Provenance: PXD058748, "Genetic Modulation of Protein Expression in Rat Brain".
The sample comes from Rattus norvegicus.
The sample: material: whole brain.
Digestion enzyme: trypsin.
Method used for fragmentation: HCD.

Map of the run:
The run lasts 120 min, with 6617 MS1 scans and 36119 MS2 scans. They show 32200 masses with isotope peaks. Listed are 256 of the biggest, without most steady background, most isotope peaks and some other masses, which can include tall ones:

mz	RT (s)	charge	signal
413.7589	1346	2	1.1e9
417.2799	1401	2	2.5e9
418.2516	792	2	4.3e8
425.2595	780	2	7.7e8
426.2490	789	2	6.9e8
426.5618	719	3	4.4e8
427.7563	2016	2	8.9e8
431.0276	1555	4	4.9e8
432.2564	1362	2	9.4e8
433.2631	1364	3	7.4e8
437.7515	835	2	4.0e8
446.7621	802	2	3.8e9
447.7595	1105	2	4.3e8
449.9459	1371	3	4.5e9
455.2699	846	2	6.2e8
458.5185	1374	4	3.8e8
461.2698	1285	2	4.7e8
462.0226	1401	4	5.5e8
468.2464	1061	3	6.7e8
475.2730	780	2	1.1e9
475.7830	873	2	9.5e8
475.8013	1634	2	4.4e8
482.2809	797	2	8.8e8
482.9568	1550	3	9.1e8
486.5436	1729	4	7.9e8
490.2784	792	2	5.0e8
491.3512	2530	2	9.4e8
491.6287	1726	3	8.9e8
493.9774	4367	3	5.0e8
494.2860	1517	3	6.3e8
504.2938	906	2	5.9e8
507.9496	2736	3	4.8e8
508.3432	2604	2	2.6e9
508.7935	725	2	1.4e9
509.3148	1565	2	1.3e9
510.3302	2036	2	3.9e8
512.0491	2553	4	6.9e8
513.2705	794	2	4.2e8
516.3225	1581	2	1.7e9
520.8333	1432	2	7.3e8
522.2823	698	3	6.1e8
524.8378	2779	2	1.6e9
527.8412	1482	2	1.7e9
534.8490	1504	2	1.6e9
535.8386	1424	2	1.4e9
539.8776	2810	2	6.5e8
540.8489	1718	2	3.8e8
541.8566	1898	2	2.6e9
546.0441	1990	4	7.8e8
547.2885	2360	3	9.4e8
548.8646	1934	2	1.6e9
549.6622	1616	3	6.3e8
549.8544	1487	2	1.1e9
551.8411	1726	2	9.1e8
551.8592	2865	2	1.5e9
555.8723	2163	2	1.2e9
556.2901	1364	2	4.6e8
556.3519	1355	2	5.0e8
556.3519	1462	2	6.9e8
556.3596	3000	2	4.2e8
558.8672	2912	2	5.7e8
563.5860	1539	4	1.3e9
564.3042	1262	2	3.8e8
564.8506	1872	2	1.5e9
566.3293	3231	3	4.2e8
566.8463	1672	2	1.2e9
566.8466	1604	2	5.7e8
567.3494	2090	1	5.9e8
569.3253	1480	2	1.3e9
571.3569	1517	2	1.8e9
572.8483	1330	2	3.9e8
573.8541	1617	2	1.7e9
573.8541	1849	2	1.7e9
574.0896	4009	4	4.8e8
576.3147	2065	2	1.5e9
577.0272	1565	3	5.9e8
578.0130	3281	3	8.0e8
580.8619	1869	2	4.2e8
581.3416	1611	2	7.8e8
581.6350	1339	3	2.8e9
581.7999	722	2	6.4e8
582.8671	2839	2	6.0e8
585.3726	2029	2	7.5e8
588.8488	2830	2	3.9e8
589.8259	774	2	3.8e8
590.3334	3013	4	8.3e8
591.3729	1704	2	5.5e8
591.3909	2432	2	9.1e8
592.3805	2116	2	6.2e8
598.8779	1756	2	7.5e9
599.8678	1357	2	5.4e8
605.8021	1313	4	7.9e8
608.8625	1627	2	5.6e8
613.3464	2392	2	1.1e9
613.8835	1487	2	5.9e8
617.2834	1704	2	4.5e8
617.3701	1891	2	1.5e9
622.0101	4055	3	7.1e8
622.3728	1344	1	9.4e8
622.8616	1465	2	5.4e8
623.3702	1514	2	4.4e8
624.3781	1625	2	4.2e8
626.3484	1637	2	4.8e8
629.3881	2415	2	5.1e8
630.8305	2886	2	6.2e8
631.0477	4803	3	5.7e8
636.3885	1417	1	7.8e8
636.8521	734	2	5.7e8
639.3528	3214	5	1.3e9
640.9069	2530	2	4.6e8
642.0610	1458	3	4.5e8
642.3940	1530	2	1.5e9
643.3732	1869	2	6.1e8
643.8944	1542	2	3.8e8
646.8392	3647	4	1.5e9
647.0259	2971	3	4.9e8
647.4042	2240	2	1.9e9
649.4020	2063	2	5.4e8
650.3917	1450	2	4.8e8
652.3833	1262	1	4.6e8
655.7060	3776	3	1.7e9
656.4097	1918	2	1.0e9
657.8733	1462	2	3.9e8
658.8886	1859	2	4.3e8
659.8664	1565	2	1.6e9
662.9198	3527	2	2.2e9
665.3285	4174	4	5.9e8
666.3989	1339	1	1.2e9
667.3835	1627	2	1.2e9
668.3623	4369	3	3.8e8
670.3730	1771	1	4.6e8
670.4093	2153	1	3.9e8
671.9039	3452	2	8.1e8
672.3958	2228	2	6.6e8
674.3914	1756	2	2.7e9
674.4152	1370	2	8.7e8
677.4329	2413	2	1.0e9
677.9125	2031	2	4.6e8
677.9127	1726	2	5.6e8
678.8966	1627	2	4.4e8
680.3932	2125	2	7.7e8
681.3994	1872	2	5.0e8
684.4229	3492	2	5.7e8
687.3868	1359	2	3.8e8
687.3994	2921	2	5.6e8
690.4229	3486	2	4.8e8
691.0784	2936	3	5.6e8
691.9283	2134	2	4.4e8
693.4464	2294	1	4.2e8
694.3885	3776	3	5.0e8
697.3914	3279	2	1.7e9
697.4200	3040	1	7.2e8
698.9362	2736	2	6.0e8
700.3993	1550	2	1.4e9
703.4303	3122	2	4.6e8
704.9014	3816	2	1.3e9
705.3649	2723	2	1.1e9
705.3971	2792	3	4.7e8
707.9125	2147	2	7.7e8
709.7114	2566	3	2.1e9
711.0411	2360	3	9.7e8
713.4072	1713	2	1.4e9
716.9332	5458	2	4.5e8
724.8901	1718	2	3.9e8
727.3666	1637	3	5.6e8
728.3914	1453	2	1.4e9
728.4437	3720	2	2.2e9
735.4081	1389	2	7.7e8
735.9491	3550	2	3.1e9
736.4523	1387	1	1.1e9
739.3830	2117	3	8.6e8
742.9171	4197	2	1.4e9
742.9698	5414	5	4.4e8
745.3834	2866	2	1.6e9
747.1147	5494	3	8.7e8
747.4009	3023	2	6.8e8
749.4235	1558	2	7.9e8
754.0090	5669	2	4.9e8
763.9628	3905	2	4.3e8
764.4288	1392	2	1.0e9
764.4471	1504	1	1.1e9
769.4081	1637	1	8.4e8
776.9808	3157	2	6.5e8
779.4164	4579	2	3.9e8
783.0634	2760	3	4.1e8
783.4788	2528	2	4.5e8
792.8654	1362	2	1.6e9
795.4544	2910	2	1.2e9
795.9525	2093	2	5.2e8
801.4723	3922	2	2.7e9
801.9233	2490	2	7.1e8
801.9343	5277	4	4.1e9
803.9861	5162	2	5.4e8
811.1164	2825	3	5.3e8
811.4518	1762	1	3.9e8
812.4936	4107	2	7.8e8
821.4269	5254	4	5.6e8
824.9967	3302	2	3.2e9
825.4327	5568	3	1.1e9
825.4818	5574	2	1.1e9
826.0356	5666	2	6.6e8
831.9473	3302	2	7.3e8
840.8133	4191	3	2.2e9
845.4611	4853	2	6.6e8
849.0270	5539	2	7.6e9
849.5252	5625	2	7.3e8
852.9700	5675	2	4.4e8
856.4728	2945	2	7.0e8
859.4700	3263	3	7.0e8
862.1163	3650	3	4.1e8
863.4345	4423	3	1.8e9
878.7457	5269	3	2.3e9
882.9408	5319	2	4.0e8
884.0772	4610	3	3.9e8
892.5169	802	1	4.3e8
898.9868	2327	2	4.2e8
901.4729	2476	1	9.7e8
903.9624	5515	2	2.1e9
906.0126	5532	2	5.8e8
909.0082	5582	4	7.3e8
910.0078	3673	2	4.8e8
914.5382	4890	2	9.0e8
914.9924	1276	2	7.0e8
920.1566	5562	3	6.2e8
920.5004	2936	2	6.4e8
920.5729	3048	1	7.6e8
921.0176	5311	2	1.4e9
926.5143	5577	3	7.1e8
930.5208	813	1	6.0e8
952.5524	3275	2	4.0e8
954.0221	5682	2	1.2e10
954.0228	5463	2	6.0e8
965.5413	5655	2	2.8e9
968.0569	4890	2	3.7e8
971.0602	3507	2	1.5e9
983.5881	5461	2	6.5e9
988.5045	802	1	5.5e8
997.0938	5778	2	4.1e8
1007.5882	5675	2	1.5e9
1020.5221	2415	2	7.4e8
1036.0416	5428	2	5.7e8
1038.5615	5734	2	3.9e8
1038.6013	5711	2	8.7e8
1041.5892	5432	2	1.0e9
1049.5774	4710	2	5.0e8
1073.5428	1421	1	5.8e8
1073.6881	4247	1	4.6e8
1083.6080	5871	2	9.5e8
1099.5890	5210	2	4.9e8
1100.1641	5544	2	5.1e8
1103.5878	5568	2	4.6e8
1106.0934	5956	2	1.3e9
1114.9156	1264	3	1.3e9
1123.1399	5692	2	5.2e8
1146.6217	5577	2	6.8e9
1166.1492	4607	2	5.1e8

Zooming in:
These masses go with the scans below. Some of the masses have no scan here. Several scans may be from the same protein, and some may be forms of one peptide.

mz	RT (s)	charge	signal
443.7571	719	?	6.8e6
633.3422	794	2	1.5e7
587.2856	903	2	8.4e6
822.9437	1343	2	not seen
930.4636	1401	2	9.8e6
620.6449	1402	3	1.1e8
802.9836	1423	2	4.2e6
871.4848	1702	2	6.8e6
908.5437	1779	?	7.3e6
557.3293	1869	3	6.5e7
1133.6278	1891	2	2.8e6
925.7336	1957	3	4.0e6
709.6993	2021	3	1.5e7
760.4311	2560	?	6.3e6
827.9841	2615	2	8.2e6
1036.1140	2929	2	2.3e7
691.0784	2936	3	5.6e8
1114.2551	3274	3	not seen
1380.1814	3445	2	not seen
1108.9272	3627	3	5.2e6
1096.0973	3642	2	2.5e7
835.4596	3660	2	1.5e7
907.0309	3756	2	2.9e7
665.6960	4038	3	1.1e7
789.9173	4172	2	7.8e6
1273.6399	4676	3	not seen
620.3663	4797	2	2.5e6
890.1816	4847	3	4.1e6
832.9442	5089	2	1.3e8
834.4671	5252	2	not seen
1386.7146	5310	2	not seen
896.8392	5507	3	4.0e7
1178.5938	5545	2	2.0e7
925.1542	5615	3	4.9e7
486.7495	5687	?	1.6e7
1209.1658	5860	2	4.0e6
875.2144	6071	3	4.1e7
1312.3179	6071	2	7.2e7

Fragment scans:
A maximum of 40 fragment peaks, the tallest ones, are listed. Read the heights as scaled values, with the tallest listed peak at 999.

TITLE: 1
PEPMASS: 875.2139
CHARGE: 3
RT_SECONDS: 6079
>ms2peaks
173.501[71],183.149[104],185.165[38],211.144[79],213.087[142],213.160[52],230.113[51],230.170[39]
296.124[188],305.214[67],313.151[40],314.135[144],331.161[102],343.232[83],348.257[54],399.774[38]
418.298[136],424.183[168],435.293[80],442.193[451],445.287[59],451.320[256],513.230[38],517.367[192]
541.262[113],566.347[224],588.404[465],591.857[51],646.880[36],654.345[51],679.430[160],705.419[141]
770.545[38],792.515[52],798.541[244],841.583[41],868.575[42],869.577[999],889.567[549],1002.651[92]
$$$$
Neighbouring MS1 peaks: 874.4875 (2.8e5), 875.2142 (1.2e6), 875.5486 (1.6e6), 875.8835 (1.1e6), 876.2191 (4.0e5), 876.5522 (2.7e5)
Sequence: (tmtpro)-LVAPLAPDTQVLVIPLLDK(tmtpro) (confidence 99%)
Peak assignments: b6 at 869.577, y5 at 889.567, b3 at 588.404, int(PDTQ) at 442.193, y1 at 451.320, b5 at 798.541, y2 at 566.347, b2 at 517.367, int(PDT-H2O) at 296.124, y3 at 679.430, int(PDT) at 314.135, int(PD) at 213.087, b1 at 418.298, int(PDTQV) at 541.262, int(PL-CO) at 183.149, y6 at 1002.651, int(PL) at 211.144, intact tag at 305.214, y5++ at 445.287, int(VL) at 213.160, y4 at 792.515, int(PDTQVL) at 654.345, int(TQ) at 230.113, a6 at 841.583, int(VL-CO) at 185.165, a5 at 770.545

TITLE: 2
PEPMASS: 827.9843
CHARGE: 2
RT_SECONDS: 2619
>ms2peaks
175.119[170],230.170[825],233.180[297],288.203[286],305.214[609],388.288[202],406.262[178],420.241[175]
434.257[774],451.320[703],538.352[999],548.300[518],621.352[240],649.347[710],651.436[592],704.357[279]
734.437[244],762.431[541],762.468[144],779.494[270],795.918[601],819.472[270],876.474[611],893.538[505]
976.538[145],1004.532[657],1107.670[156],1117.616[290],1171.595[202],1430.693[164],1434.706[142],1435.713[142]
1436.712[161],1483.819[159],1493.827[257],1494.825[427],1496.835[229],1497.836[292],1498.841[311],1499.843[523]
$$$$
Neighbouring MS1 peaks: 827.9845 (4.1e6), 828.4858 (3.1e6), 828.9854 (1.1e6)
Sequence: (tmtpro)-ENTLNQLSK(tmtpro) (confidence 99%)
Peak assignments: y2 at 538.352, b1 at 434.257, b3 at 649.347, y1 at 451.320, b6 at 1004.532, b5 at 876.474, intact tag at 305.214, y3 at 651.436, b4 at 762.431, b2 at 548.300, y5 at 893.538, b7 at 1117.616, prec-NH3++ at 819.472, y4 at 779.494, a4 at 734.437, a3 at 621.352, a1 at 406.262, y7 at 1107.670, a6 at 976.538, y4-NH3 at 762.468

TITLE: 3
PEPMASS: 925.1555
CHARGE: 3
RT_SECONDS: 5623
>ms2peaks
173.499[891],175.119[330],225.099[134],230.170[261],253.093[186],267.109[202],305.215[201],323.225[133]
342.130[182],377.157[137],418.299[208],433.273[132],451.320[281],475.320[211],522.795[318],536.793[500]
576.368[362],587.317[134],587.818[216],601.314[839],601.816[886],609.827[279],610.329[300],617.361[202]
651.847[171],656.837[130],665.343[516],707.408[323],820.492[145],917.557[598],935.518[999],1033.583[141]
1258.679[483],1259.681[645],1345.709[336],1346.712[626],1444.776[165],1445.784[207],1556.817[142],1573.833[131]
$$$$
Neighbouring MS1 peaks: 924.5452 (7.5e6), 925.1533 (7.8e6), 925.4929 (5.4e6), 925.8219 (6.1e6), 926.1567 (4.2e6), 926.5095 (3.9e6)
Sequence: (tmtpro)-GLTMLDHEQVSPEDLGAQFLIR (confidence 98%)
Peak assignments: b6 at 935.518, b8++ iso1 at 601.816, b8++ at 601.314, y11 iso1 at 1259.681, y8 at 917.557, b9++ at 665.343, b7++ at 536.793, y11 at 1258.679, b3 at 576.368, y12 at 1345.709, y1 at 175.119, b4 at 707.408, b2 at 475.320, y13 iso1 at 1445.784, int(HE) at 267.109, intact tag at 305.215, int(DH) at 253.093, int(PED) at 342.130, y13 at 1444.776, b5 at 820.492, int(DH-CO) at 225.099

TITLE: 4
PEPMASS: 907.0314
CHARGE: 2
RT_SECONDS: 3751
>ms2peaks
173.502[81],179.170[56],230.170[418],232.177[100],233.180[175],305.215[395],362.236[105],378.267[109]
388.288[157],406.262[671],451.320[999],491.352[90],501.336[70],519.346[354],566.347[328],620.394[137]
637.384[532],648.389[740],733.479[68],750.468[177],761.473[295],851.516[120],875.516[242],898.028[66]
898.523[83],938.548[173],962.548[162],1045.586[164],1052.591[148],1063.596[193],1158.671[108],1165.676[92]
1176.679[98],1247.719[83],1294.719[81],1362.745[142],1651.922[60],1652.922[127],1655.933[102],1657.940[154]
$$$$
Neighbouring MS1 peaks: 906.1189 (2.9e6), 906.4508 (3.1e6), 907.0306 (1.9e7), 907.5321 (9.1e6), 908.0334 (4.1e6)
Sequence: (tmtpro)-TIELNSTIADK(tmtpro) (confidence 99%)
Peak assignments: y1 at 451.320, b3 at 648.389, b1 at 406.262, y3 at 637.384, intact tag at 305.215, b2 at 519.346, y2 at 566.347, b4 at 761.473, b5 at 875.516, b7 at 1063.596, y4 at 750.468, y6 at 938.548, b7-H2O at 1045.586, b6 at 962.548, y7 at 1052.591, b10 at 1362.745, a3 at 620.394, y5 at 851.516, a1 at 378.267, b8-H2O at 1158.671, b8 at 1176.679, y8 at 1165.676, a2 at 491.352, prec-NH3++ at 898.523, b9 at 1247.719, y9 at 1294.719, b2-H2O at 501.336, a4 at 733.479, prec-H2O++ at 898.028

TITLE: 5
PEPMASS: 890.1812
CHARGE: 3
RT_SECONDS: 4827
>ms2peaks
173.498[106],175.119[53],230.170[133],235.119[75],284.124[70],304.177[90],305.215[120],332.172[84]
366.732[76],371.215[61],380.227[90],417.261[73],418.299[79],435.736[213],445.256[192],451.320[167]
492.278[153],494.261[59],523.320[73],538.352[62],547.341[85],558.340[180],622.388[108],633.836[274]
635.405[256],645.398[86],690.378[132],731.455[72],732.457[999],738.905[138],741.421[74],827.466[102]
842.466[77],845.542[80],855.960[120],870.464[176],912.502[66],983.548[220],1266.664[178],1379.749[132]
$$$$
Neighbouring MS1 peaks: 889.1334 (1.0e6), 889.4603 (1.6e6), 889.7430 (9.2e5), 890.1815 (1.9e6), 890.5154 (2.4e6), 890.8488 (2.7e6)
Sequence: (tmtpro)-LEGHELPADLPPHLIPPSK(tmtpro) (confidence 99%)
Peak assignments: y4 at 732.457, b9++ at 633.836, y3 at 635.405, b6 at 983.548, b5++ at 435.736, int(LPPH) at 445.256, int(PPHLI) at 558.340, b9 at 1266.664, b5 at 870.464, y1 at 451.320, b6++ at 492.278, b11++ at 738.905, b10 at 1379.749, b10++ at 690.378, intact tag at 305.215, b13++ at 855.960, y9++ at 645.398, b2 at 547.341, int(PPH) at 332.172, y5 at 845.542, b1 at 418.299, a5 at 842.466, y4++ at 366.732, int(PH) at 235.119, b4 at 741.421, int(PAD) at 284.124, b14++ at 912.502, y2 at 538.352, b4++ at 371.215, int(PADLP) at 494.261

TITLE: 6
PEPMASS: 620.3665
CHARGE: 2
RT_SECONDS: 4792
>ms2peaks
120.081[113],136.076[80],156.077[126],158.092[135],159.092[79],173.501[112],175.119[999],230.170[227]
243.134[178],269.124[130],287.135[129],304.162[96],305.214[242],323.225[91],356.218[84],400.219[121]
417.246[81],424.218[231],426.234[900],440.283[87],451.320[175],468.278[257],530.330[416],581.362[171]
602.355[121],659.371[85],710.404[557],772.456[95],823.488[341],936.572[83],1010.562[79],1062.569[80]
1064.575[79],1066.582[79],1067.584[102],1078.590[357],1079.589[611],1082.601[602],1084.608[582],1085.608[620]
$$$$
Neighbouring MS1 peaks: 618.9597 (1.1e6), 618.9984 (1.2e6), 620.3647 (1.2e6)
Sequence: (tmtpro)-YLELLER (confidence 99%)
Peak assignments: y1 at 175.119, b3 at 710.404, y4 at 530.330, b4 at 823.488, b1 at 468.278, intact tag at 305.214, b2 at 581.362, y1-NH3 at 158.092, y2-NH3 at 287.135, y3-NH3 at 400.219, y2 at 304.162, y6 at 772.456, a1 at 440.283, y5 at 659.371, int(LEL) at 356.218, b5 at 936.572, y3 at 417.246, imm Y at 136.076

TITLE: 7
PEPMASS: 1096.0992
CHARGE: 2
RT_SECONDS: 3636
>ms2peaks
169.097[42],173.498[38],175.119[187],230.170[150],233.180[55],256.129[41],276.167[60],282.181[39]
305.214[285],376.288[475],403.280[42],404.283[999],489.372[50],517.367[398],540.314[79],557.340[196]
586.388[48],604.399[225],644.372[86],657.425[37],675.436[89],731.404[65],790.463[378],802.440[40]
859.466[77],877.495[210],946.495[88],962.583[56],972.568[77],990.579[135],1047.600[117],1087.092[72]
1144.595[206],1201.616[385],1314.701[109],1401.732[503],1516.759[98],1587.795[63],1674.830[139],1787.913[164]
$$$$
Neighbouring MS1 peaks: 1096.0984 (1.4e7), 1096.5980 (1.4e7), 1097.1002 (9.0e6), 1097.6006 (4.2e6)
Sequence: (tmtpro)-VLSADSLGPTSGASSPAITR (confidence 99%)
Peak assignments: b1 at 404.283, y15 at 1401.732, a1 at 376.288, b2 at 517.367, y13 at 1201.616, b5 at 790.463, intact tag at 305.214, b3 at 604.399, b6 at 877.495, y12 at 1144.595, y5 at 557.340, y1 at 175.119, y19 at 1787.913, y18 at 1674.830, b7 at 990.579, b8 at 1047.600, y14 at 1314.701, y16 at 1516.759, b4 at 675.436, y10 at 946.495, y6 at 644.372, y5-NH3 at 540.314, b7-H2O at 972.568, y9 at 859.466, prec-H2O++ at 1087.092, y7 at 731.404, y17 at 1587.795, y2 at 276.167, a7 at 962.583, a2 at 489.372, b3-H2O at 586.388, int(PA) at 169.097, int(GPT) at 256.129, y8 at 802.440, int(PAI) at 282.181, b4-H2O at 657.425

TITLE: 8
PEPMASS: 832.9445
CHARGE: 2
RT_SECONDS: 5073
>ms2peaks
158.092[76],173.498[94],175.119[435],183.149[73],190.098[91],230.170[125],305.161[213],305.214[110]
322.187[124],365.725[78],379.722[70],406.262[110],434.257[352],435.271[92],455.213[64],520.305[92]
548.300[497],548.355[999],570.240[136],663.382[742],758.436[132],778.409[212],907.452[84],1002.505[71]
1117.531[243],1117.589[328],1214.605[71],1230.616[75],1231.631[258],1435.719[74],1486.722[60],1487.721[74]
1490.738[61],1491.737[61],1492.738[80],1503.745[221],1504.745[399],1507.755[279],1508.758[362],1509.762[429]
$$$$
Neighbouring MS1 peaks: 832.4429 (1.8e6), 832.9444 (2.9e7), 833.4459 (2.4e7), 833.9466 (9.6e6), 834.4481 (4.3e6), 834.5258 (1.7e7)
Sequence: (tmtpro)-ENPIEDDLIFR (confidence 99%)
Peak assignments: y4 at 548.355, y5 at 663.382, b2 at 548.300, y1 at 175.119, b1 at 434.257, y9 at 1117.589, y10 at 1231.631, b7 at 1117.531, y2-NH3 at 305.161, y6 at 778.409, int(PIEDD) at 570.240, b4 at 758.436, y2 at 322.187, intact tag at 305.214, a1 at 406.262, y3 at 435.271, a2 at 520.305, y7 at 907.452, y1-NH3 at 158.092, b8 at 1230.616, b6 at 1002.505, y10-NH3 at 1214.605, int(PIED) at 455.213

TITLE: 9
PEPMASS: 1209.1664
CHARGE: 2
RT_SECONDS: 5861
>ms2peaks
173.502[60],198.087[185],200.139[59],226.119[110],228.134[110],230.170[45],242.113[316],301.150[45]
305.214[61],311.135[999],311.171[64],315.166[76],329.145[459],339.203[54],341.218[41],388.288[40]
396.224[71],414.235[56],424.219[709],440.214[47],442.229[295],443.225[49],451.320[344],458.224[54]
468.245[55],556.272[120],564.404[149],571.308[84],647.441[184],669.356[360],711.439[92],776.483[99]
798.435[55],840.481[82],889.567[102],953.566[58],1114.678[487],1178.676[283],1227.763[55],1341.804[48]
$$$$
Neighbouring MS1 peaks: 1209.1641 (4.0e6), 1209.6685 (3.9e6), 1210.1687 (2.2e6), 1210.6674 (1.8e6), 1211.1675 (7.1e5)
Sequence: (ac)-AQSINITELNLPQLEM(ox)LK(tmtpro) (confidence 99%)
Peak assignments: b3-H2O at 311.135, b4-H2O at 424.219, y7-CH4SO at 1114.678, b3 at 329.145, b6 at 669.356, y1 at 451.320, b2 at 242.113, b4 at 442.229, y7 at 1178.676, y3-CH4SO at 647.441, y2 at 564.404, b5 at 556.272, int(IN) at 228.134, int(PQ) at 226.119, y5-CH4SO at 889.567, y4-CH4SO at 776.483, y3 at 711.439, y4 at 840.481, int(SIN) at 315.166, intact tag at 305.214, int(IN-CO) at 200.139, y5 at 953.566, a4 at 414.235, int(PQLE) at 468.245, y8-CH4SO at 1227.763, int(LPQ) at 339.203, int(NITE) at 458.224, int(QSIN) at 443.225, y9-CH4SO at 1341.804, a3 at 301.150, int(INI) at 341.218

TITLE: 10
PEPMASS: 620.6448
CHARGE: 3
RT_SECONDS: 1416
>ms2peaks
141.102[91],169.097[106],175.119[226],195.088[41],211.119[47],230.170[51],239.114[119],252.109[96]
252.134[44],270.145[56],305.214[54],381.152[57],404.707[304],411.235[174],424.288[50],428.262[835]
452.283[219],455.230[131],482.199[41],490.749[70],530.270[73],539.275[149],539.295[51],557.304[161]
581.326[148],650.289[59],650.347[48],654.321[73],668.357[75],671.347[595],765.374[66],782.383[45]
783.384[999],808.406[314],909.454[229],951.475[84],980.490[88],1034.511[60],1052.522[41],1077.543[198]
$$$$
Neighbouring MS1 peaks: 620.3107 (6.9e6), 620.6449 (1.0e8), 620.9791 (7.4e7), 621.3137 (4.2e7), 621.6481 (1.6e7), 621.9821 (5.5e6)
Sequence: (tmtpro)-FESDPATHNEPGVR (confidence 99%)
Peak assignments: b4 at 783.384, y4 at 428.262, y6 at 671.347, y7 at 808.406, y7++ at 404.707, y8 at 909.454, y1 at 175.119, b1 at 452.283, y10 at 1077.543, y4-NH3 at 411.235, y5 at 557.304, y10++ at 539.275, b2 at 581.326, y8++ at 455.230, int(TH) at 239.114, int(PA) at 169.097, int(HN) at 252.109, int(PA-CO) at 141.102, y9 at 980.490, b6 at 951.475, b3 at 668.357, y10-H2O++ at 530.270, y6-NH3 at 654.321, y9++ at 490.749, b7-H2O at 1034.511, int(PATHNE) at 650.289, int(HNE) at 381.152, int(PAT) at 270.145, intact tag at 305.214, y5-H2O at 539.295, a1 at 424.288, b3-H2O at 650.347, int(TH-CO) at 211.119, int(PAT-H2O) at 252.134, b7 at 1052.522, int(THNE) at 482.199

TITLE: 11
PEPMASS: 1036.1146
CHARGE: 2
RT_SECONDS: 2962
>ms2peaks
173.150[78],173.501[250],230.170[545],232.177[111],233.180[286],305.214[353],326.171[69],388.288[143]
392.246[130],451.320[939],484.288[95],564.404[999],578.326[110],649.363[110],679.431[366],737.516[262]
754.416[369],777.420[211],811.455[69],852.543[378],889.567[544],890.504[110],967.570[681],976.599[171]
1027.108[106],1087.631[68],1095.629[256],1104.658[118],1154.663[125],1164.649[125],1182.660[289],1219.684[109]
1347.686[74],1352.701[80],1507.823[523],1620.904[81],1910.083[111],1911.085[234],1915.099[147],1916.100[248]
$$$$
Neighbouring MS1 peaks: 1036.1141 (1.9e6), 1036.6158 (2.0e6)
Sequence: (tmtpro)-K(tmtpro)DDQSPLDIK(tmtpro) (confidence 99%)
Peak assignments: y2 at 564.404, y1 at 451.320, b3 at 967.570, y5 at 889.567, b8 at 1507.823, b2 at 852.543, b8++ at 754.416, y3 at 679.431, intact tag at 305.214, b5 at 1182.660, b1 at 737.516, b4 at 1095.629, y6 at 976.599, a5 at 1154.663, b5-H2O at 1164.649, y7 at 1104.658, y8 at 1219.684, prec-H2O++ at 1027.108, b9 at 1620.904, int(PLD) at 326.171, y7-NH3 at 1087.631

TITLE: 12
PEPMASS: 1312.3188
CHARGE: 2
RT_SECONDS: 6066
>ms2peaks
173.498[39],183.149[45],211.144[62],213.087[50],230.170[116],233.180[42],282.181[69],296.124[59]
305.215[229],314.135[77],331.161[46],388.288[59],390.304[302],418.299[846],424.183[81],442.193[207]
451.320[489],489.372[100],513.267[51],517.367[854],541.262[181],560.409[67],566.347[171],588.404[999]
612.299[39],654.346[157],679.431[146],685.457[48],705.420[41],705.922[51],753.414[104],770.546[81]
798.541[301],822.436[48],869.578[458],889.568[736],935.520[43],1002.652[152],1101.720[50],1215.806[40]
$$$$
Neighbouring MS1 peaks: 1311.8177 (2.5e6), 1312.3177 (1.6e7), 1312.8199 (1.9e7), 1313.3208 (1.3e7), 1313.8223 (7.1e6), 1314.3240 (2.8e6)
The same neutral mass as scan 1, in a different charge state and at about the same time. The peaks in common include that scan's b3, b5, b6, y1, y2, y3, y5 and y6.
Sequence: (tmtpro)-LVAPLAPDTQVLVIPLLDK(tmtpro) (confidence 99%)
Peak assignments: b3 at 588.404, b2 at 517.367, b1 at 418.299, y5 at 889.568, y1 at 451.320, b6 at 869.578, a1 at 390.304, b5 at 798.541, intact tag at 305.215, int(PDTQ) at 442.193, int(PDTQV) at 541.262, y2 at 566.347, int(PDTQVL) at 654.346, y6 at 1002.652, y3 at 679.431, a2 at 489.372, a5 at 770.546, int(PDT) at 314.135, int(APL) at 282.181, a3 at 560.409, int(PL) at 211.144, int(PDT-H2O) at 296.124, y7 at 1101.720, int(PD) at 213.087, b4 at 685.457, int(PL-CO) at 183.149

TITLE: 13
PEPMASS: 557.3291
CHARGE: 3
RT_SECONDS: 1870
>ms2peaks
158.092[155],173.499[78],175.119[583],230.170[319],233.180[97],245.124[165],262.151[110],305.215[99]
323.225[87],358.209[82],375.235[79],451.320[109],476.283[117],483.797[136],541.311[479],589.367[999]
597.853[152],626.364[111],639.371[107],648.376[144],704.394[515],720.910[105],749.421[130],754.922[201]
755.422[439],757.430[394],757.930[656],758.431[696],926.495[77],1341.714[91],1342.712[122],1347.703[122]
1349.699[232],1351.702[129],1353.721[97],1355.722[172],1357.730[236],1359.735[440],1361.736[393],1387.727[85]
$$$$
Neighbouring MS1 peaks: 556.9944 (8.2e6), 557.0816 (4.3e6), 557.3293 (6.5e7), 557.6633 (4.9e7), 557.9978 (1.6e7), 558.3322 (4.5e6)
Sequence: (tmtpro)-NK(tmtpro)DDLTLSR (confidence 99%)
Peak assignments: y5 at 589.367, y1 at 175.119, y6 at 704.394, b4++ at 541.311, y2-NH3 at 245.124, y1-NH3 at 158.092, b5++ at 597.853, b6++ at 648.376, b3++ at 483.797, y4 at 476.283, y8++ at 626.364, y2 at 262.151, b6-H2O++ at 639.371, intact tag at 305.215, y3-NH3 at 358.209, y3 at 375.235

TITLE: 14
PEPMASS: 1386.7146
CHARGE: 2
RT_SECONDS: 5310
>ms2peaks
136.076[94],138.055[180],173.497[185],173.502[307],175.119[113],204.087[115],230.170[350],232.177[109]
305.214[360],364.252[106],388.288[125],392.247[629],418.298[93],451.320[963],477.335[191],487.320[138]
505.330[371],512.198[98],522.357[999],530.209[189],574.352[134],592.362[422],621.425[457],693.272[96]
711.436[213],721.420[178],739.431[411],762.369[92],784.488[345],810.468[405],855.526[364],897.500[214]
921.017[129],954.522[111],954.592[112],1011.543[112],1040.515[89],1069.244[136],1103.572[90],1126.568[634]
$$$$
Sequence: (tmtpro)-SISFASGGDPDTTDYVAYVAK(tmtpro) (confidence 99%)
Peak assignments: y2 at 522.357, y1 at 451.320, b9 at 1126.568, b1 at 392.247, y3 at 621.425, b3 at 592.362, b4 at 739.431, b5 at 810.468, b2 at 505.330, y5 at 855.526, intact tag at 305.214, y4 at 784.488, b6 at 897.500, a4 at 711.436, a2 at 477.335, int(PDTTD) at 530.209, b4-H2O at 721.420, b2-H2O at 487.320, b3-H2O at 574.352, b8 at 1011.543, y6 at 954.592, b7 at 954.522, a1 at 364.252, int(PDTTDY) at 693.272, imm Y at 136.076

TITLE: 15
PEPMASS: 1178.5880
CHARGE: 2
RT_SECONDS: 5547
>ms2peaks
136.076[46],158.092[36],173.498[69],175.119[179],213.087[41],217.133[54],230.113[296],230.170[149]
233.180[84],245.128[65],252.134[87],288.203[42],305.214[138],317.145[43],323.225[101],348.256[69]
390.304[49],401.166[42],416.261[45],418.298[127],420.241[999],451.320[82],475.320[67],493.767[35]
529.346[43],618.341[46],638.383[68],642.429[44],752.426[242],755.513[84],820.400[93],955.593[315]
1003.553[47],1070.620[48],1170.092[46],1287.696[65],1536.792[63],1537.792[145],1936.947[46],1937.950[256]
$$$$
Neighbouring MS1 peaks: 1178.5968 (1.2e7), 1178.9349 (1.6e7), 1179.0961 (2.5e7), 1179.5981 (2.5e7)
Sequence: (tmtpro)-DPTSDSYSEDAELLLQIR (confidence 90%)
Peak assignments: b1 at 420.241, y8 at 955.593, y1 at 175.119, intact tag at 305.214, b5 at 820.400, y6 at 755.513, y13 at 1536.792, y9 at 1070.620, imm Y at 136.076, y17 at 1936.947, prec-NH3++ at 1170.092, b3 at 618.341, y3 at 416.261, y5 at 642.429, y4 at 529.346, y2 at 288.203, int(PTSD) at 401.166, y1-NH3 at 158.092

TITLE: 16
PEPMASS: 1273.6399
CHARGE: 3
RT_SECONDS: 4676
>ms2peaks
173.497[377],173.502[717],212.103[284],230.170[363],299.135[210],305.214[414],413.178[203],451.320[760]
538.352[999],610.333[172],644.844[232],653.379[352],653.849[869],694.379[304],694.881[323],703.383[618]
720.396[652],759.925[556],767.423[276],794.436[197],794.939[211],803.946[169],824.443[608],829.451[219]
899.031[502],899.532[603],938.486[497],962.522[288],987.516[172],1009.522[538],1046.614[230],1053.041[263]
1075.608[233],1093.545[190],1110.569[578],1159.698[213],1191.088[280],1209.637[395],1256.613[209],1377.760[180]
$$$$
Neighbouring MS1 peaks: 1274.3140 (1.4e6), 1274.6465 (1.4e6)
Sequence: (tmtpro)-RGSDELLSGSVLSSPNSNMSGMVVTANGNDSK(tmtpro) (confidence 99%)
Peak assignments: y2 at 538.352, b10++ at 653.849, y1 at 451.320, b4 at 720.396, b11++ at 703.383, y5 at 824.443, y8 at 1110.569, b12++ at 759.925, y7 at 1009.522, y6 at 938.486, intact tag at 305.214, y9 at 1209.637, y3 at 653.379, b11-H2O++ iso1 at 694.881, b11-H2O++ at 694.379, b6 at 962.522, int(PN) at 212.103, y4 at 767.423, b18++ at 1053.041, b7 at 1075.608, b10-H2O++ at 644.844, b13-H2O++ iso1 at 794.939, int(SPN) at 299.135, int(PNSN) at 413.178, b13-H2O++ at 794.436, y8-NH3 at 1093.545, b9++ at 610.333, b17-NH3++ at 987.516

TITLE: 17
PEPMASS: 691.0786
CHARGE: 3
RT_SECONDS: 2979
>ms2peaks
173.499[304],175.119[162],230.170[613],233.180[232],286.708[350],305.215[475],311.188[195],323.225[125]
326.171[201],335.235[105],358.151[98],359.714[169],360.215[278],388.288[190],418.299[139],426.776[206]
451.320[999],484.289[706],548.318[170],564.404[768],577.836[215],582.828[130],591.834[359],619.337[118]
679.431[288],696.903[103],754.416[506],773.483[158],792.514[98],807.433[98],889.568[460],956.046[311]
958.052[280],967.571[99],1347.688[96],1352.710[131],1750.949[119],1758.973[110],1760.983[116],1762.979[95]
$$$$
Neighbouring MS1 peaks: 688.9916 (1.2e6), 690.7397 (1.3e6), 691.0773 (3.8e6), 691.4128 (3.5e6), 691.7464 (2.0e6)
The same neutral mass as scan 11, at another charge and at about the same time. The peaks in common include that scan's b3, b8++, y1, y2, y3 and y5.
Sequence: (tmtpro)-K(tmtpro)DDQSPLDIK(tmtpro) (confidence 99%)
Peak assignments: y1 at 451.320, y2 at 564.404, b3++ at 484.289, b8++ at 754.416, intact tag at 305.215, y5 at 889.568, b5++ at 591.834, y3 at 679.431, b2++ at 426.776, int(PLD) at 326.171, b4++ at 548.318, b5-H2O++ at 582.828, b7++ at 696.903, b3 at 967.571, y4 at 792.514

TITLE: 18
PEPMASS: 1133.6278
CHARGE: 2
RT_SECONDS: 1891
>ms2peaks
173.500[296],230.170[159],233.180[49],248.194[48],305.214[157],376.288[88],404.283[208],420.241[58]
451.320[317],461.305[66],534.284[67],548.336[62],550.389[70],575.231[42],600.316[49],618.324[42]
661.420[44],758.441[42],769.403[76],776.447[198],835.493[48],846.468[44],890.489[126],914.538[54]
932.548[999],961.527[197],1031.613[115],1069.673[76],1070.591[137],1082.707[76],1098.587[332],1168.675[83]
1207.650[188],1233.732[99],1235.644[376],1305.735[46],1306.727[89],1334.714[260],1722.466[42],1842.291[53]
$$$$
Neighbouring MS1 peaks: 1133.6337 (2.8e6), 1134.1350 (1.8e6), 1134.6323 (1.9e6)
Sequence: (tmtpro)-VGSLDNAHHVPGGGNVK(tmtpro) (confidence 99%)
Peak assignments: y7 at 932.548, b9 at 1235.644, b8 at 1098.587, y1 at 451.320, b10 at 1334.714, b1 at 404.283, b5 at 776.447, b7 at 961.527, a9 at 1207.650, intact tag at 305.214, a8 at 1070.591, b6 at 890.489, y8 at 1031.613, a10 at 1306.727, a1 at 376.288, y9 at 1168.675, y2 at 550.389, b2 at 461.305, b3 at 548.336, y6 at 835.493, y10 at 1305.735, b4 at 661.420, b9++ at 618.324, b5-H2O at 758.441

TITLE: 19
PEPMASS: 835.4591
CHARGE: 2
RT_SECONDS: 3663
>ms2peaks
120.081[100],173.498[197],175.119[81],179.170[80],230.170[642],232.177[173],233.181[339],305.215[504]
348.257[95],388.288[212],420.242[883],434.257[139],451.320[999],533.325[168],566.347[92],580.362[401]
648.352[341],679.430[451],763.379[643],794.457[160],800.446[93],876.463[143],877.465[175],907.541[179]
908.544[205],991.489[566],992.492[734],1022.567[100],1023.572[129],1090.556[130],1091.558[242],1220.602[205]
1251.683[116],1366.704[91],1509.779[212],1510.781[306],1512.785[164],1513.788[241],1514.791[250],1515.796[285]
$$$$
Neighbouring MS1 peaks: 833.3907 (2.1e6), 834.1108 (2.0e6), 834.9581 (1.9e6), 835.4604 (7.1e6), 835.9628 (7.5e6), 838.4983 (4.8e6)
Sequence: (tmtpro)-DLDDLDVEK(tmtpro) (confidence 99%)
Peak assignments: y1 at 451.320, b1 at 420.242, b4 at 763.379, b6 at 991.489, intact tag at 305.215, y3 at 679.430, y2 at 580.362, b3 at 648.352, y5 iso1 at 908.544, y5 at 907.541, b2 at 533.325, y4 at 794.457, b5 at 876.463, b7 at 1090.556, y6 at 1022.567

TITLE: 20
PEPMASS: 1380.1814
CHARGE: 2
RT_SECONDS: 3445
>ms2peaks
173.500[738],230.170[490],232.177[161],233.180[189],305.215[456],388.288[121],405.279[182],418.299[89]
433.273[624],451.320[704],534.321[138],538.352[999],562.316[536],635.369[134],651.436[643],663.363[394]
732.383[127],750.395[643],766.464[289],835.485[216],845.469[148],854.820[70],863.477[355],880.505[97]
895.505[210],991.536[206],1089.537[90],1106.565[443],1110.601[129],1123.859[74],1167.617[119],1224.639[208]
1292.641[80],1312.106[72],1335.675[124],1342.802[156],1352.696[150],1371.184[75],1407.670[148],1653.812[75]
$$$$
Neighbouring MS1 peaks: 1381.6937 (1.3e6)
Sequence: (tmtpro)-QETSLQDWDQGGSQEDISK(tmtpro) (confidence 99%)
Peak assignments: y2 at 538.352, y1 at 451.320, b4 at 750.395, y3 at 651.436, b1 at 433.273, b2 at 562.316, intact tag at 305.215, b7 at 1106.565, b3 at 663.363, b5 at 863.477, y4 at 766.464, a5 at 835.485, y5 at 895.505, y9 at 1224.639, b6 at 991.536, a1 at 405.279, y10 at 1352.696, b5-H2O at 845.469, b9 at 1407.670, a2 at 534.321, a3 at 635.369, y7 at 1110.601, b4-H2O at 732.383, y10-NH3 at 1335.675, y8 at 1167.617, b7-NH3 at 1089.537, b8 at 1292.641, prec-H2O++ at 1371.184, y12 at 1653.812

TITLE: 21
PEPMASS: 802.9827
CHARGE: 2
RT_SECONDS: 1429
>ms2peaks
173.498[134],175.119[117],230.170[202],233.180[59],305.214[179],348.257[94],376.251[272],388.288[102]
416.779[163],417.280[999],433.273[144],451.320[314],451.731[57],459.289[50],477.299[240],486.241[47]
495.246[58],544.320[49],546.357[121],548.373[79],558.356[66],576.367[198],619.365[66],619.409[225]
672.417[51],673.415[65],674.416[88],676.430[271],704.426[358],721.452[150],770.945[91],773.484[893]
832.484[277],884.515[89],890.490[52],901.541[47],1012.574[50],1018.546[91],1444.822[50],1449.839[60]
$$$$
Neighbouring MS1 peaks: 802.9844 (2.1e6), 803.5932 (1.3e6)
Sequence: (tmtpro)-ATVQQPGPAK(tmtpro) (confidence 99%)
Peak assignments: y5 at 773.484, b4 at 704.426, y1 at 451.320, b5 at 832.484, b1 at 376.251, y4 at 676.430, b2 at 477.299, y3 at 619.409, b3 at 576.367, intact tag at 305.214, a1 at 348.257, y6-NH3 at 884.515, a3 at 548.373, b3-H2O at 558.356, y7-NH3 at 1012.574, b2-H2O at 459.289, y6 at 901.541

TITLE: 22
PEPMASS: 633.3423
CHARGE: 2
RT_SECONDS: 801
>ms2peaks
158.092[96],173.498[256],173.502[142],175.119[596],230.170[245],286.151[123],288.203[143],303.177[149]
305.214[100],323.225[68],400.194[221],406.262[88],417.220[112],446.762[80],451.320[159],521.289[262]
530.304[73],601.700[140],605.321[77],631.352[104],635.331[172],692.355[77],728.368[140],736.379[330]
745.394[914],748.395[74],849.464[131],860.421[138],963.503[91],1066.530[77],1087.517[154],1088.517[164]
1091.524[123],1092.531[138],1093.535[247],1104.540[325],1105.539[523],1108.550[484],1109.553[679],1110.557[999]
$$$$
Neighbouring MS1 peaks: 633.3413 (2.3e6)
Sequence: (tmtpro)-TDNTLNQR (confidence 99%)
Peak assignments: y6 at 745.394, y1 at 175.119, b4 at 736.379, b2 at 521.289, y3-NH3 at 400.194, b3 at 635.331, y2 at 303.177, y6-NH3 at 728.368, y7 at 860.421, b5 at 849.464, y2-NH3 at 286.151, y3 at 417.220, y5 at 631.352, intact tag at 305.214, y1-NH3 at 158.092, b6 at 963.503, b1 at 406.262, y4 at 530.304

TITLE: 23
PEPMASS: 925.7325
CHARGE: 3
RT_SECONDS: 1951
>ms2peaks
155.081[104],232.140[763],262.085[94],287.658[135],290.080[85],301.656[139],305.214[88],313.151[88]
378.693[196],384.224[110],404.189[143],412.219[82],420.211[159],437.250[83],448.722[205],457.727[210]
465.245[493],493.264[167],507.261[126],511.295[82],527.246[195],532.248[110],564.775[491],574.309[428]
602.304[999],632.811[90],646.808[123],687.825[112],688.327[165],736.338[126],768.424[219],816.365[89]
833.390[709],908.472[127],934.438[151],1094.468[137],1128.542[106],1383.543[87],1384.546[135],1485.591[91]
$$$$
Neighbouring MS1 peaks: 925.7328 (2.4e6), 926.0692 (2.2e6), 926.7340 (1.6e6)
Sequence: (tmtpro)-C(cam)HPGTGVDYTC(cam)EC(cam)TPGFQGDGR (confidence 99%)
Peak assignments: b2 at 602.304, y2 at 232.140, y8 at 833.390, b1 at 465.245, b8++ at 564.775, a2 at 574.309, b6++ at 457.727, b6-H2O++ at 448.722, b4++ at 378.693, int(PGTGVD) at 527.246, b10-H2O++ iso1 at 688.327, b5-H2O++ at 420.211, y9 at 934.438, y4 at 404.189, b2++ at 301.656, y10 at 1094.468, y12 iso1 at 1384.546, y7 at 736.338, b7++ at 507.261, b10-H2O++ at 687.825, y5 at 532.248, b8 at 1128.542, int(PG) at 155.081, int(TC(cam)) at 262.085, y8-NH3 at 816.365, intact tag at 305.214, int(PGTG) at 313.151, y12 at 1383.543, int(C(cam)E) at 290.080, a1 at 437.250, int(PGTGV) at 412.219

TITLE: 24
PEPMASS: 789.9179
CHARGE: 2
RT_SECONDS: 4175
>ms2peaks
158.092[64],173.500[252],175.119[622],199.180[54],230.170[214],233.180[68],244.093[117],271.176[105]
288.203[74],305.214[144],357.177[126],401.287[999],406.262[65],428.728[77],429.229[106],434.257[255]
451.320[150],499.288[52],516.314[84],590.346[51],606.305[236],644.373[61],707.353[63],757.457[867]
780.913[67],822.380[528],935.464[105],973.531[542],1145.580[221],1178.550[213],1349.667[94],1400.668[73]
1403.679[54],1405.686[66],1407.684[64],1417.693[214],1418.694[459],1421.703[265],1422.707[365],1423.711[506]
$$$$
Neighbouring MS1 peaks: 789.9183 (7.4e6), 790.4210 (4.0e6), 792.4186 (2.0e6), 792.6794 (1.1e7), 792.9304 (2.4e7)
Sequence: (tmtpro)-EGDTDIQDLLR (confidence 99%)
Peak assignments: y3 at 401.287, y6 at 757.457, y1 at 175.119, y8 at 973.531, b5 at 822.380, b1 at 434.257, b3 at 606.305, y10 at 1145.580, b8 at 1178.550, intact tag at 305.214, int(DIQ) at 357.177, int(QD) at 244.093, y2-NH3 at 271.176, b6 at 935.464, y4 at 516.314, y2 at 288.203, prec-H2O++ at 780.913, a1 at 406.262, y1-NH3 at 158.092, b4 at 707.353, y5 at 644.373, y4-NH3 at 499.288

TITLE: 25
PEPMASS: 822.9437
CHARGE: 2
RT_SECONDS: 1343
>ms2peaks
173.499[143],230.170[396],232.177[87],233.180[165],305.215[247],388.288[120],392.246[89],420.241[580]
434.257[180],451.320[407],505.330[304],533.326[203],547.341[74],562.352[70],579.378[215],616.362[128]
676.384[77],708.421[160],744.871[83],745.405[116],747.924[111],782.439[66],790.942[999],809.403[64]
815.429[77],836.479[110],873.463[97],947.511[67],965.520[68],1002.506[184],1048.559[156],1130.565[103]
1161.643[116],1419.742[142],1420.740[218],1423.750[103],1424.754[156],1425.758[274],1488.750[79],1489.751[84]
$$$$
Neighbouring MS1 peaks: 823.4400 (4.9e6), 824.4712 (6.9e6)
Sequence: (tmtpro)-DIM(ox)EQEQK(tmtpro) (confidence 99%)
Peak assignments: prec-CH4SO++ at 790.942, b1 at 420.241, y1 at 451.320, a2 at 505.330, intact tag at 305.215, y2 at 579.378, b2 at 533.326, b6-CH4SO at 1002.506, y3 at 708.421, y6-CH4SO at 1048.559, b3-CH4SO at 616.362, b4-CH4SO at 745.405, y7-CH4SO at 1161.643, y4 at 836.479, b7-CH4SO at 1130.565, b5-CH4SO at 873.463, a1 at 392.246, y2-NH3 at 562.352, y5 at 965.520, y5-H2O at 947.511, b4 at 809.403

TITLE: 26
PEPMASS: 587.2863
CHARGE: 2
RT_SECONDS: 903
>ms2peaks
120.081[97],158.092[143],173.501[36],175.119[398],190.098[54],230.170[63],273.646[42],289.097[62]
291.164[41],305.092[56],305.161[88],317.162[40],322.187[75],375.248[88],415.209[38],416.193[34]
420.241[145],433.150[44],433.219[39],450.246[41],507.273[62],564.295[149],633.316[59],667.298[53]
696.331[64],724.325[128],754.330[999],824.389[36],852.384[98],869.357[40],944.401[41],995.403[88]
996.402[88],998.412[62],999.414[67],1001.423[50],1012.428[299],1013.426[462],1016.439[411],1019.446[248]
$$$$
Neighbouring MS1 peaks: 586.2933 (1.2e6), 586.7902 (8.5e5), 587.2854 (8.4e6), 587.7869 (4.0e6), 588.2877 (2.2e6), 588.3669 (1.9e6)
Sequence: (tmtpro)-DSGC(cam)QFR (confidence 99%)
Peak assignments: y6 at 754.330, y1 at 175.119, b3 at 564.295, b1 at 420.241, y1-NH3 at 158.092, b4 at 724.325, b5 at 852.384, imm F at 120.081, y2-NH3 at 305.161, y2 at 322.187, a4 at 696.331, b2 at 507.273, int(C(cam)Q) at 289.097, int(SGC(cam)) at 305.092, y5 at 667.298, int(SGC(cam)Q) at 433.150, y3 at 450.246, y3-NH3 at 433.219, a5 at 824.389

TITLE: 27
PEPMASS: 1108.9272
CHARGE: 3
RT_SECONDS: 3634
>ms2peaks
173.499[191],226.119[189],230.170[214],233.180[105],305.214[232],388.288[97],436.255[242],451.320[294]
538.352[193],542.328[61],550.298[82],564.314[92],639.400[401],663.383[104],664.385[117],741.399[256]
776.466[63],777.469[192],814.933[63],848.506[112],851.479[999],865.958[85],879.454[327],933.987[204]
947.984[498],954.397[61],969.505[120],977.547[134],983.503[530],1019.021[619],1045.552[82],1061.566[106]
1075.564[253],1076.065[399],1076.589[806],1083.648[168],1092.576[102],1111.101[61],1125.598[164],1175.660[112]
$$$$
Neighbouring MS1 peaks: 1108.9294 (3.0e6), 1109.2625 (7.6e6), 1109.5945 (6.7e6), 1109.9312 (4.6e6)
Sequence: (tmtpro)-MQSK(tmtpro)PGEDFEHAALVPQPDTSK(tmtpro) (confidence 99%)
Peak assignments: y5 at 851.479, y7 at 1076.589, b13++ at 1019.021, b12++ at 983.503, b11++ at 947.984, y3 at 639.400, b14++ iso1 at 1076.065, b10++ at 879.454, y1 at 451.320, b8++ at 741.399, b14++ at 1075.564, b1 at 436.255, intact tag at 305.214, y2 at 538.352, int(PQ) at 226.119, b4 at 1083.648, y8 at 1175.660, b2 at 564.314, b9++ at 814.933, b4++ at 542.328

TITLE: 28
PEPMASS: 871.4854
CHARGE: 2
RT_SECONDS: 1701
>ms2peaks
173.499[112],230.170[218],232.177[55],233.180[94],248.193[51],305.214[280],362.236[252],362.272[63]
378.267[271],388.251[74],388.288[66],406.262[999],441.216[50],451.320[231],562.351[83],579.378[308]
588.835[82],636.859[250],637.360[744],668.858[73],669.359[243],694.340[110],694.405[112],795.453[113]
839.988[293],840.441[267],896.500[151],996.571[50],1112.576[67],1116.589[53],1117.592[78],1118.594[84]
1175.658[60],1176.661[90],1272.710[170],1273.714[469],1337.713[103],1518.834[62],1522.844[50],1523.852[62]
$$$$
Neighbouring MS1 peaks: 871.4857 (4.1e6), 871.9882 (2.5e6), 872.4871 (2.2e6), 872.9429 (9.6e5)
Sequence: (tmtpro)-TPPM(ox)VTTDQK(tmtpro) (confidence 99%)
Peak assignments: b1 at 406.262, y2 at 579.378, intact tag at 305.214, a1 at 378.267, y9-CH4SO++ at 636.859, y1 at 451.320, y9-CH4SO at 1272.710, y5 at 896.500, y4 at 795.453, y3 at 694.405, y2-NH3 at 562.351, y9++ at 668.858, y8-CH4SO at 1175.658, int(PPM(ox)V) at 441.216

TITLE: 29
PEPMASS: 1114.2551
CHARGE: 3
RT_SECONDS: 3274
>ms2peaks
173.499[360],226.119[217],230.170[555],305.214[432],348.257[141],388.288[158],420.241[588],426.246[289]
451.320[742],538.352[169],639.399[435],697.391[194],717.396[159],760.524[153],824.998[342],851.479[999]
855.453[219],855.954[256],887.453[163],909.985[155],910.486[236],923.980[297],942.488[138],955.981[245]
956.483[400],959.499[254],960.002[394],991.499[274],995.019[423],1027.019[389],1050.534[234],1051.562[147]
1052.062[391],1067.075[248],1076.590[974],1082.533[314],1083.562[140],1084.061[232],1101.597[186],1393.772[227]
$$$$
Relative to scan 27, the neutral mass is about 15.98 Da heavier. Shared peaks include that scan's y1, y2, y3, y5 and y7. Moved by the same mass, divided by the ion's charge: scan 27's b10++ to 887.453, b11++ to 955.981, b12++ to 991.499, b13++ to 1027.019, b14++ to 1083.562.
Sequence: (tmtpro)-M(ox)QSK(tmtpro)PGEDFEHAALVPQPDTSK(tmtpro) (confidence 90%)
Peak assignments: y5 at 851.479, y7 at 1076.590, y1 at 451.320, y3 at 639.399, intact tag at 305.214, b11++ iso1 at 956.483, b13++ at 1027.019, y5++ at 426.246, b12++ at 991.499, b11++ at 955.981, b14++ iso1 at 1084.061, y2 at 538.352, b10++ at 887.453, b14++ at 1083.562

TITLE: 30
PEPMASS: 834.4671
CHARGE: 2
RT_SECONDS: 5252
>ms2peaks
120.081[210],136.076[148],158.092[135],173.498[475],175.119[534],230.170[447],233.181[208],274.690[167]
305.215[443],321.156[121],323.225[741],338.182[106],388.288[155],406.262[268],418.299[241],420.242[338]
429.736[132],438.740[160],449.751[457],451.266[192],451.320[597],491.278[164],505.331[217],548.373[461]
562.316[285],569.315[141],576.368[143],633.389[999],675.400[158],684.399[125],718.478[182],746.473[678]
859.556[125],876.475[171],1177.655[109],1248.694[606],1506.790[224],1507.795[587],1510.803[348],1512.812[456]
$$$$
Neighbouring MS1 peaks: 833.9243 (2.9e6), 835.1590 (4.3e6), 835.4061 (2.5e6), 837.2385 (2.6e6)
Sequence: (tmtpro)-DAAINSLVEIYR (confidence 99%)
Peak assignments: y11 at 1248.694, y1 at 175.119, intact tag at 305.215, b1 at 420.242, b3 at 562.316, y3 at 451.266, b6 at 876.475, b2 at 491.278, b4 at 675.400, imm Y at 136.076, y1-NH3 at 158.092, y2-NH3 at 321.156, y10 at 1177.655, y2 at 338.182

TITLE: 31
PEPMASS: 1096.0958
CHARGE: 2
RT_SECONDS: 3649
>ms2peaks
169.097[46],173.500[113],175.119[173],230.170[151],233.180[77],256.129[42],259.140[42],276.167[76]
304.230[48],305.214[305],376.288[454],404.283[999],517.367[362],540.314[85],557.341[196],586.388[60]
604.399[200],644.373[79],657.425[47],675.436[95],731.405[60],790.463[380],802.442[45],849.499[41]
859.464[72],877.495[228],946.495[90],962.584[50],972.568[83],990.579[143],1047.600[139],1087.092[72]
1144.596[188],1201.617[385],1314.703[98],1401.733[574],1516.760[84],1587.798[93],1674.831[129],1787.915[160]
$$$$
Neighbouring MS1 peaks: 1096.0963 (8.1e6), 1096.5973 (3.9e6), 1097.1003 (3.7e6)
Same precursor as scan 7 and at about the same time. Recurring here: that scan's y12, y13, y14, y15, y16, y17, y18 and y19.
Sequence: (tmtpro)-VLSADSLGPTSGASSPAITR (confidence 99%)
Peak assignments: b1 at 404.283, y15 at 1401.733, a1 at 376.288, y13 at 1201.617, b5 at 790.463, b2 at 517.367, intact tag at 305.214, b6 at 877.495, b3 at 604.399, y5 at 557.341, y12 at 1144.596, y1 at 175.119, y19 at 1787.915, b7 at 990.579, b8 at 1047.600, y18 at 1674.831, y14 at 1314.703, b4 at 675.436, y17 at 1587.798, y10 at 946.495, y5-NH3 at 540.314, y16 at 1516.760, b7-H2O at 972.568, y6 at 644.373, y2 at 276.167, prec-H2O++ at 1087.092, y9 at 859.464, y7 at 731.405, b3-H2O at 586.388, a7 at 962.584, b4-H2O at 657.425, int(PA) at 169.097, y8 at 802.442, y2-NH3 at 259.140, int(GPT) at 256.129, a6 at 849.499

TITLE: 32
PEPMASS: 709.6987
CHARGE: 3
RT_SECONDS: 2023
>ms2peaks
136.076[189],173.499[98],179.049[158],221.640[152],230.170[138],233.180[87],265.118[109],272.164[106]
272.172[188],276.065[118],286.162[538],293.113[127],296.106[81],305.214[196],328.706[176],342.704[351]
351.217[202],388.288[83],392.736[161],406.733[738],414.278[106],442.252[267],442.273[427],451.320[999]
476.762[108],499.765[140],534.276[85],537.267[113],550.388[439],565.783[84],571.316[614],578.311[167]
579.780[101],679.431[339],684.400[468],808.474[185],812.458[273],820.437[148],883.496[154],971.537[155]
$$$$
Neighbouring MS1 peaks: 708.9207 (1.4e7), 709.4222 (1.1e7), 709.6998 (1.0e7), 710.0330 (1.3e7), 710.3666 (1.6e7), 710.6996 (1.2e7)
Sequence: (tmtpro)-SADLEHDQTM(ox)LDK(tmtpro) (confidence 90%)
Peak assignments: y1 at 451.320, y3 at 679.431, intact tag at 305.214, b3 at 578.311, b5 at 820.437

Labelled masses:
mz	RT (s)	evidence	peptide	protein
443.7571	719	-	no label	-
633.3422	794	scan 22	(tmtpro)-TDNTLNQR	Ptbp2
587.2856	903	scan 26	(tmtpro)-DSGC(cam)QFR	Camsap2
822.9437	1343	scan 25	(tmtpro)-DIM(ox)EQEQK(tmtpro)	Camsap2
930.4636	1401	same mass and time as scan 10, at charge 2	(tmtpro)-FESDPATHNEPGVR	Septin11
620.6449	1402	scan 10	(tmtpro)-FESDPATHNEPGVR	Septin11
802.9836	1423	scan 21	(tmtpro)-ATVQQPGPAK(tmtpro)	Pclo
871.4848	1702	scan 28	(tmtpro)-TPPM(ox)VTTDQK(tmtpro)	Pclo
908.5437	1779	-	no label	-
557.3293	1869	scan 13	(tmtpro)-NK(tmtpro)DDLTLSR	Map2
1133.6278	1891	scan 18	(tmtpro)-VGSLDNAHHVPGGGNVK(tmtpro)	Map2
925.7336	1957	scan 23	(tmtpro)-C(cam)HPGTGVDYTC(cam)EC(cam)TPGFQGDGR	Nid2
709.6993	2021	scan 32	(tmtpro)-SADLEHDQTM(ox)LDK(tmtpro)	Clasp1
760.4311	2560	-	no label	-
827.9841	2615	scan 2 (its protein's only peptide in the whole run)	(tmtpro)-ENTLNQLSK(tmtpro)	Iqgap2 (rests on one peptide)
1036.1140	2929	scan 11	(tmtpro)-K(tmtpro)DDQSPLDIK(tmtpro)	Map2
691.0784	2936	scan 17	(tmtpro)-K(tmtpro)DDQSPLDIK(tmtpro)	Map2
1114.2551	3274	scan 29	(tmtpro)-M(ox)QSK(tmtpro)PGEDFEHAALVPQPDTSK(tmtpro)	Map2
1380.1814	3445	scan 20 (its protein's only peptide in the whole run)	(tmtpro)-QETSLQDWDQGGSQEDISK(tmtpro)	Epb41l1 (rests on one peptide)
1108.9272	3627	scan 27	(tmtpro)-MQSK(tmtpro)PGEDFEHAALVPQPDTSK(tmtpro)	Map2
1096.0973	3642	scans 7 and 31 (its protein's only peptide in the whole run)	(tmtpro)-VLSADSLGPTSGASSPAITR	Prr36 (rests on one peptide)
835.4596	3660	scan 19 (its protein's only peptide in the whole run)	(tmtpro)-DLDDLDVEK(tmtpro)	Kcnh1 (rests on one peptide)
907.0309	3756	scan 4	(tmtpro)-TIELNSTIADK(tmtpro)	Pclo
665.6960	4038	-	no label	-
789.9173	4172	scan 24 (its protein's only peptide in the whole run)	(tmtpro)-EGDTDIQDLLR	Tnks (rests on one peptide)
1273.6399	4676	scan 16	(tmtpro)-RGSDELLSGSVLSSPNSNMSGMVVTANGNDSK(tmtpro)	Ptbp2
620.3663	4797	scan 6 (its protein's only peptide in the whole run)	(tmtpro)-YLELLER	Cluh (rests on one peptide)
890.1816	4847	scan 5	(tmtpro)-LEGHELPADLPPHLIPPSK(tmtpro)	Ehd1
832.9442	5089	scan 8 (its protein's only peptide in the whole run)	(tmtpro)-ENPIEDDLIFR	Trim2 (rests on one peptide)
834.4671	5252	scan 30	(tmtpro)-DAAINSLVEIYR	Clasp1
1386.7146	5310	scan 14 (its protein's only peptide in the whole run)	(tmtpro)-SISFASGGDPDTTDYVAYVAK(tmtpro)	Shc3 (rests on one peptide)
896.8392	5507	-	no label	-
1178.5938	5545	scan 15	(tmtpro)-DPTSDSYSEDAELLLQIR	Sae1
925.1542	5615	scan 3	(tmtpro)-GLTMLDHEQVSPEDLGAQFLIR	Sae1
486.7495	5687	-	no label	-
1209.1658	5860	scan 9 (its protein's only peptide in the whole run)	(ac)-AQSINITELNLPQLEM(ox)LK(tmtpro)	Prefoldin subunit 5 (A6KCU4) (rests on one peptide)
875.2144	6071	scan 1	(tmtpro)-LVAPLAPDTQVLVIPLLDK(tmtpro)	Pde2a
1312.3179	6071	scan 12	(tmtpro)-LVAPLAPDTQVLVIPLLDK(tmtpro)	Pde2a

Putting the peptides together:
- Scans 3 and 15: 2 peptides of SUMO-activating enzyme subunit 1 (Sae1, Q6AXQ0). These scans cover residues 65-86 and 259-276 of its 349 residues.
- Scans 4, 21 and 28: 3 peptides of Protein piccolo (Pclo, Q9JKS6). These scans cover residues 281-290, 1133-1142 and 1616-1626 of its 5085 residues.
- Scans 11, 13, 17, 18, 27 and 29: 4 peptides of Microtubule-associated protein 2 (Map2, P15146). These scans cover residues 184-205, 680-688, 1047-1056 and 1774-1790 of its 1861 residues.
- Scans 16 and 22: 2 peptides of Polypyrimidine tract-binding protein 2 (Ptbp2, Q66H20). These scans cover residues 14-45 and 138-145 of its 531 residues.
- Scans 25 and 26: 2 peptides of Calmodulin-regulated spectrin-associated protein 2 (Camsap2, D4AEC2). These scans cover residues 194-201 and 1385-1391 of its 1470 residues.
- Scans 30 and 32: 2 peptides of Cytoplasmic linker associated protein 1 (Clasp1, F1LNQ9). These scans cover residues 37-49 and 185-196 of its 1578 residues.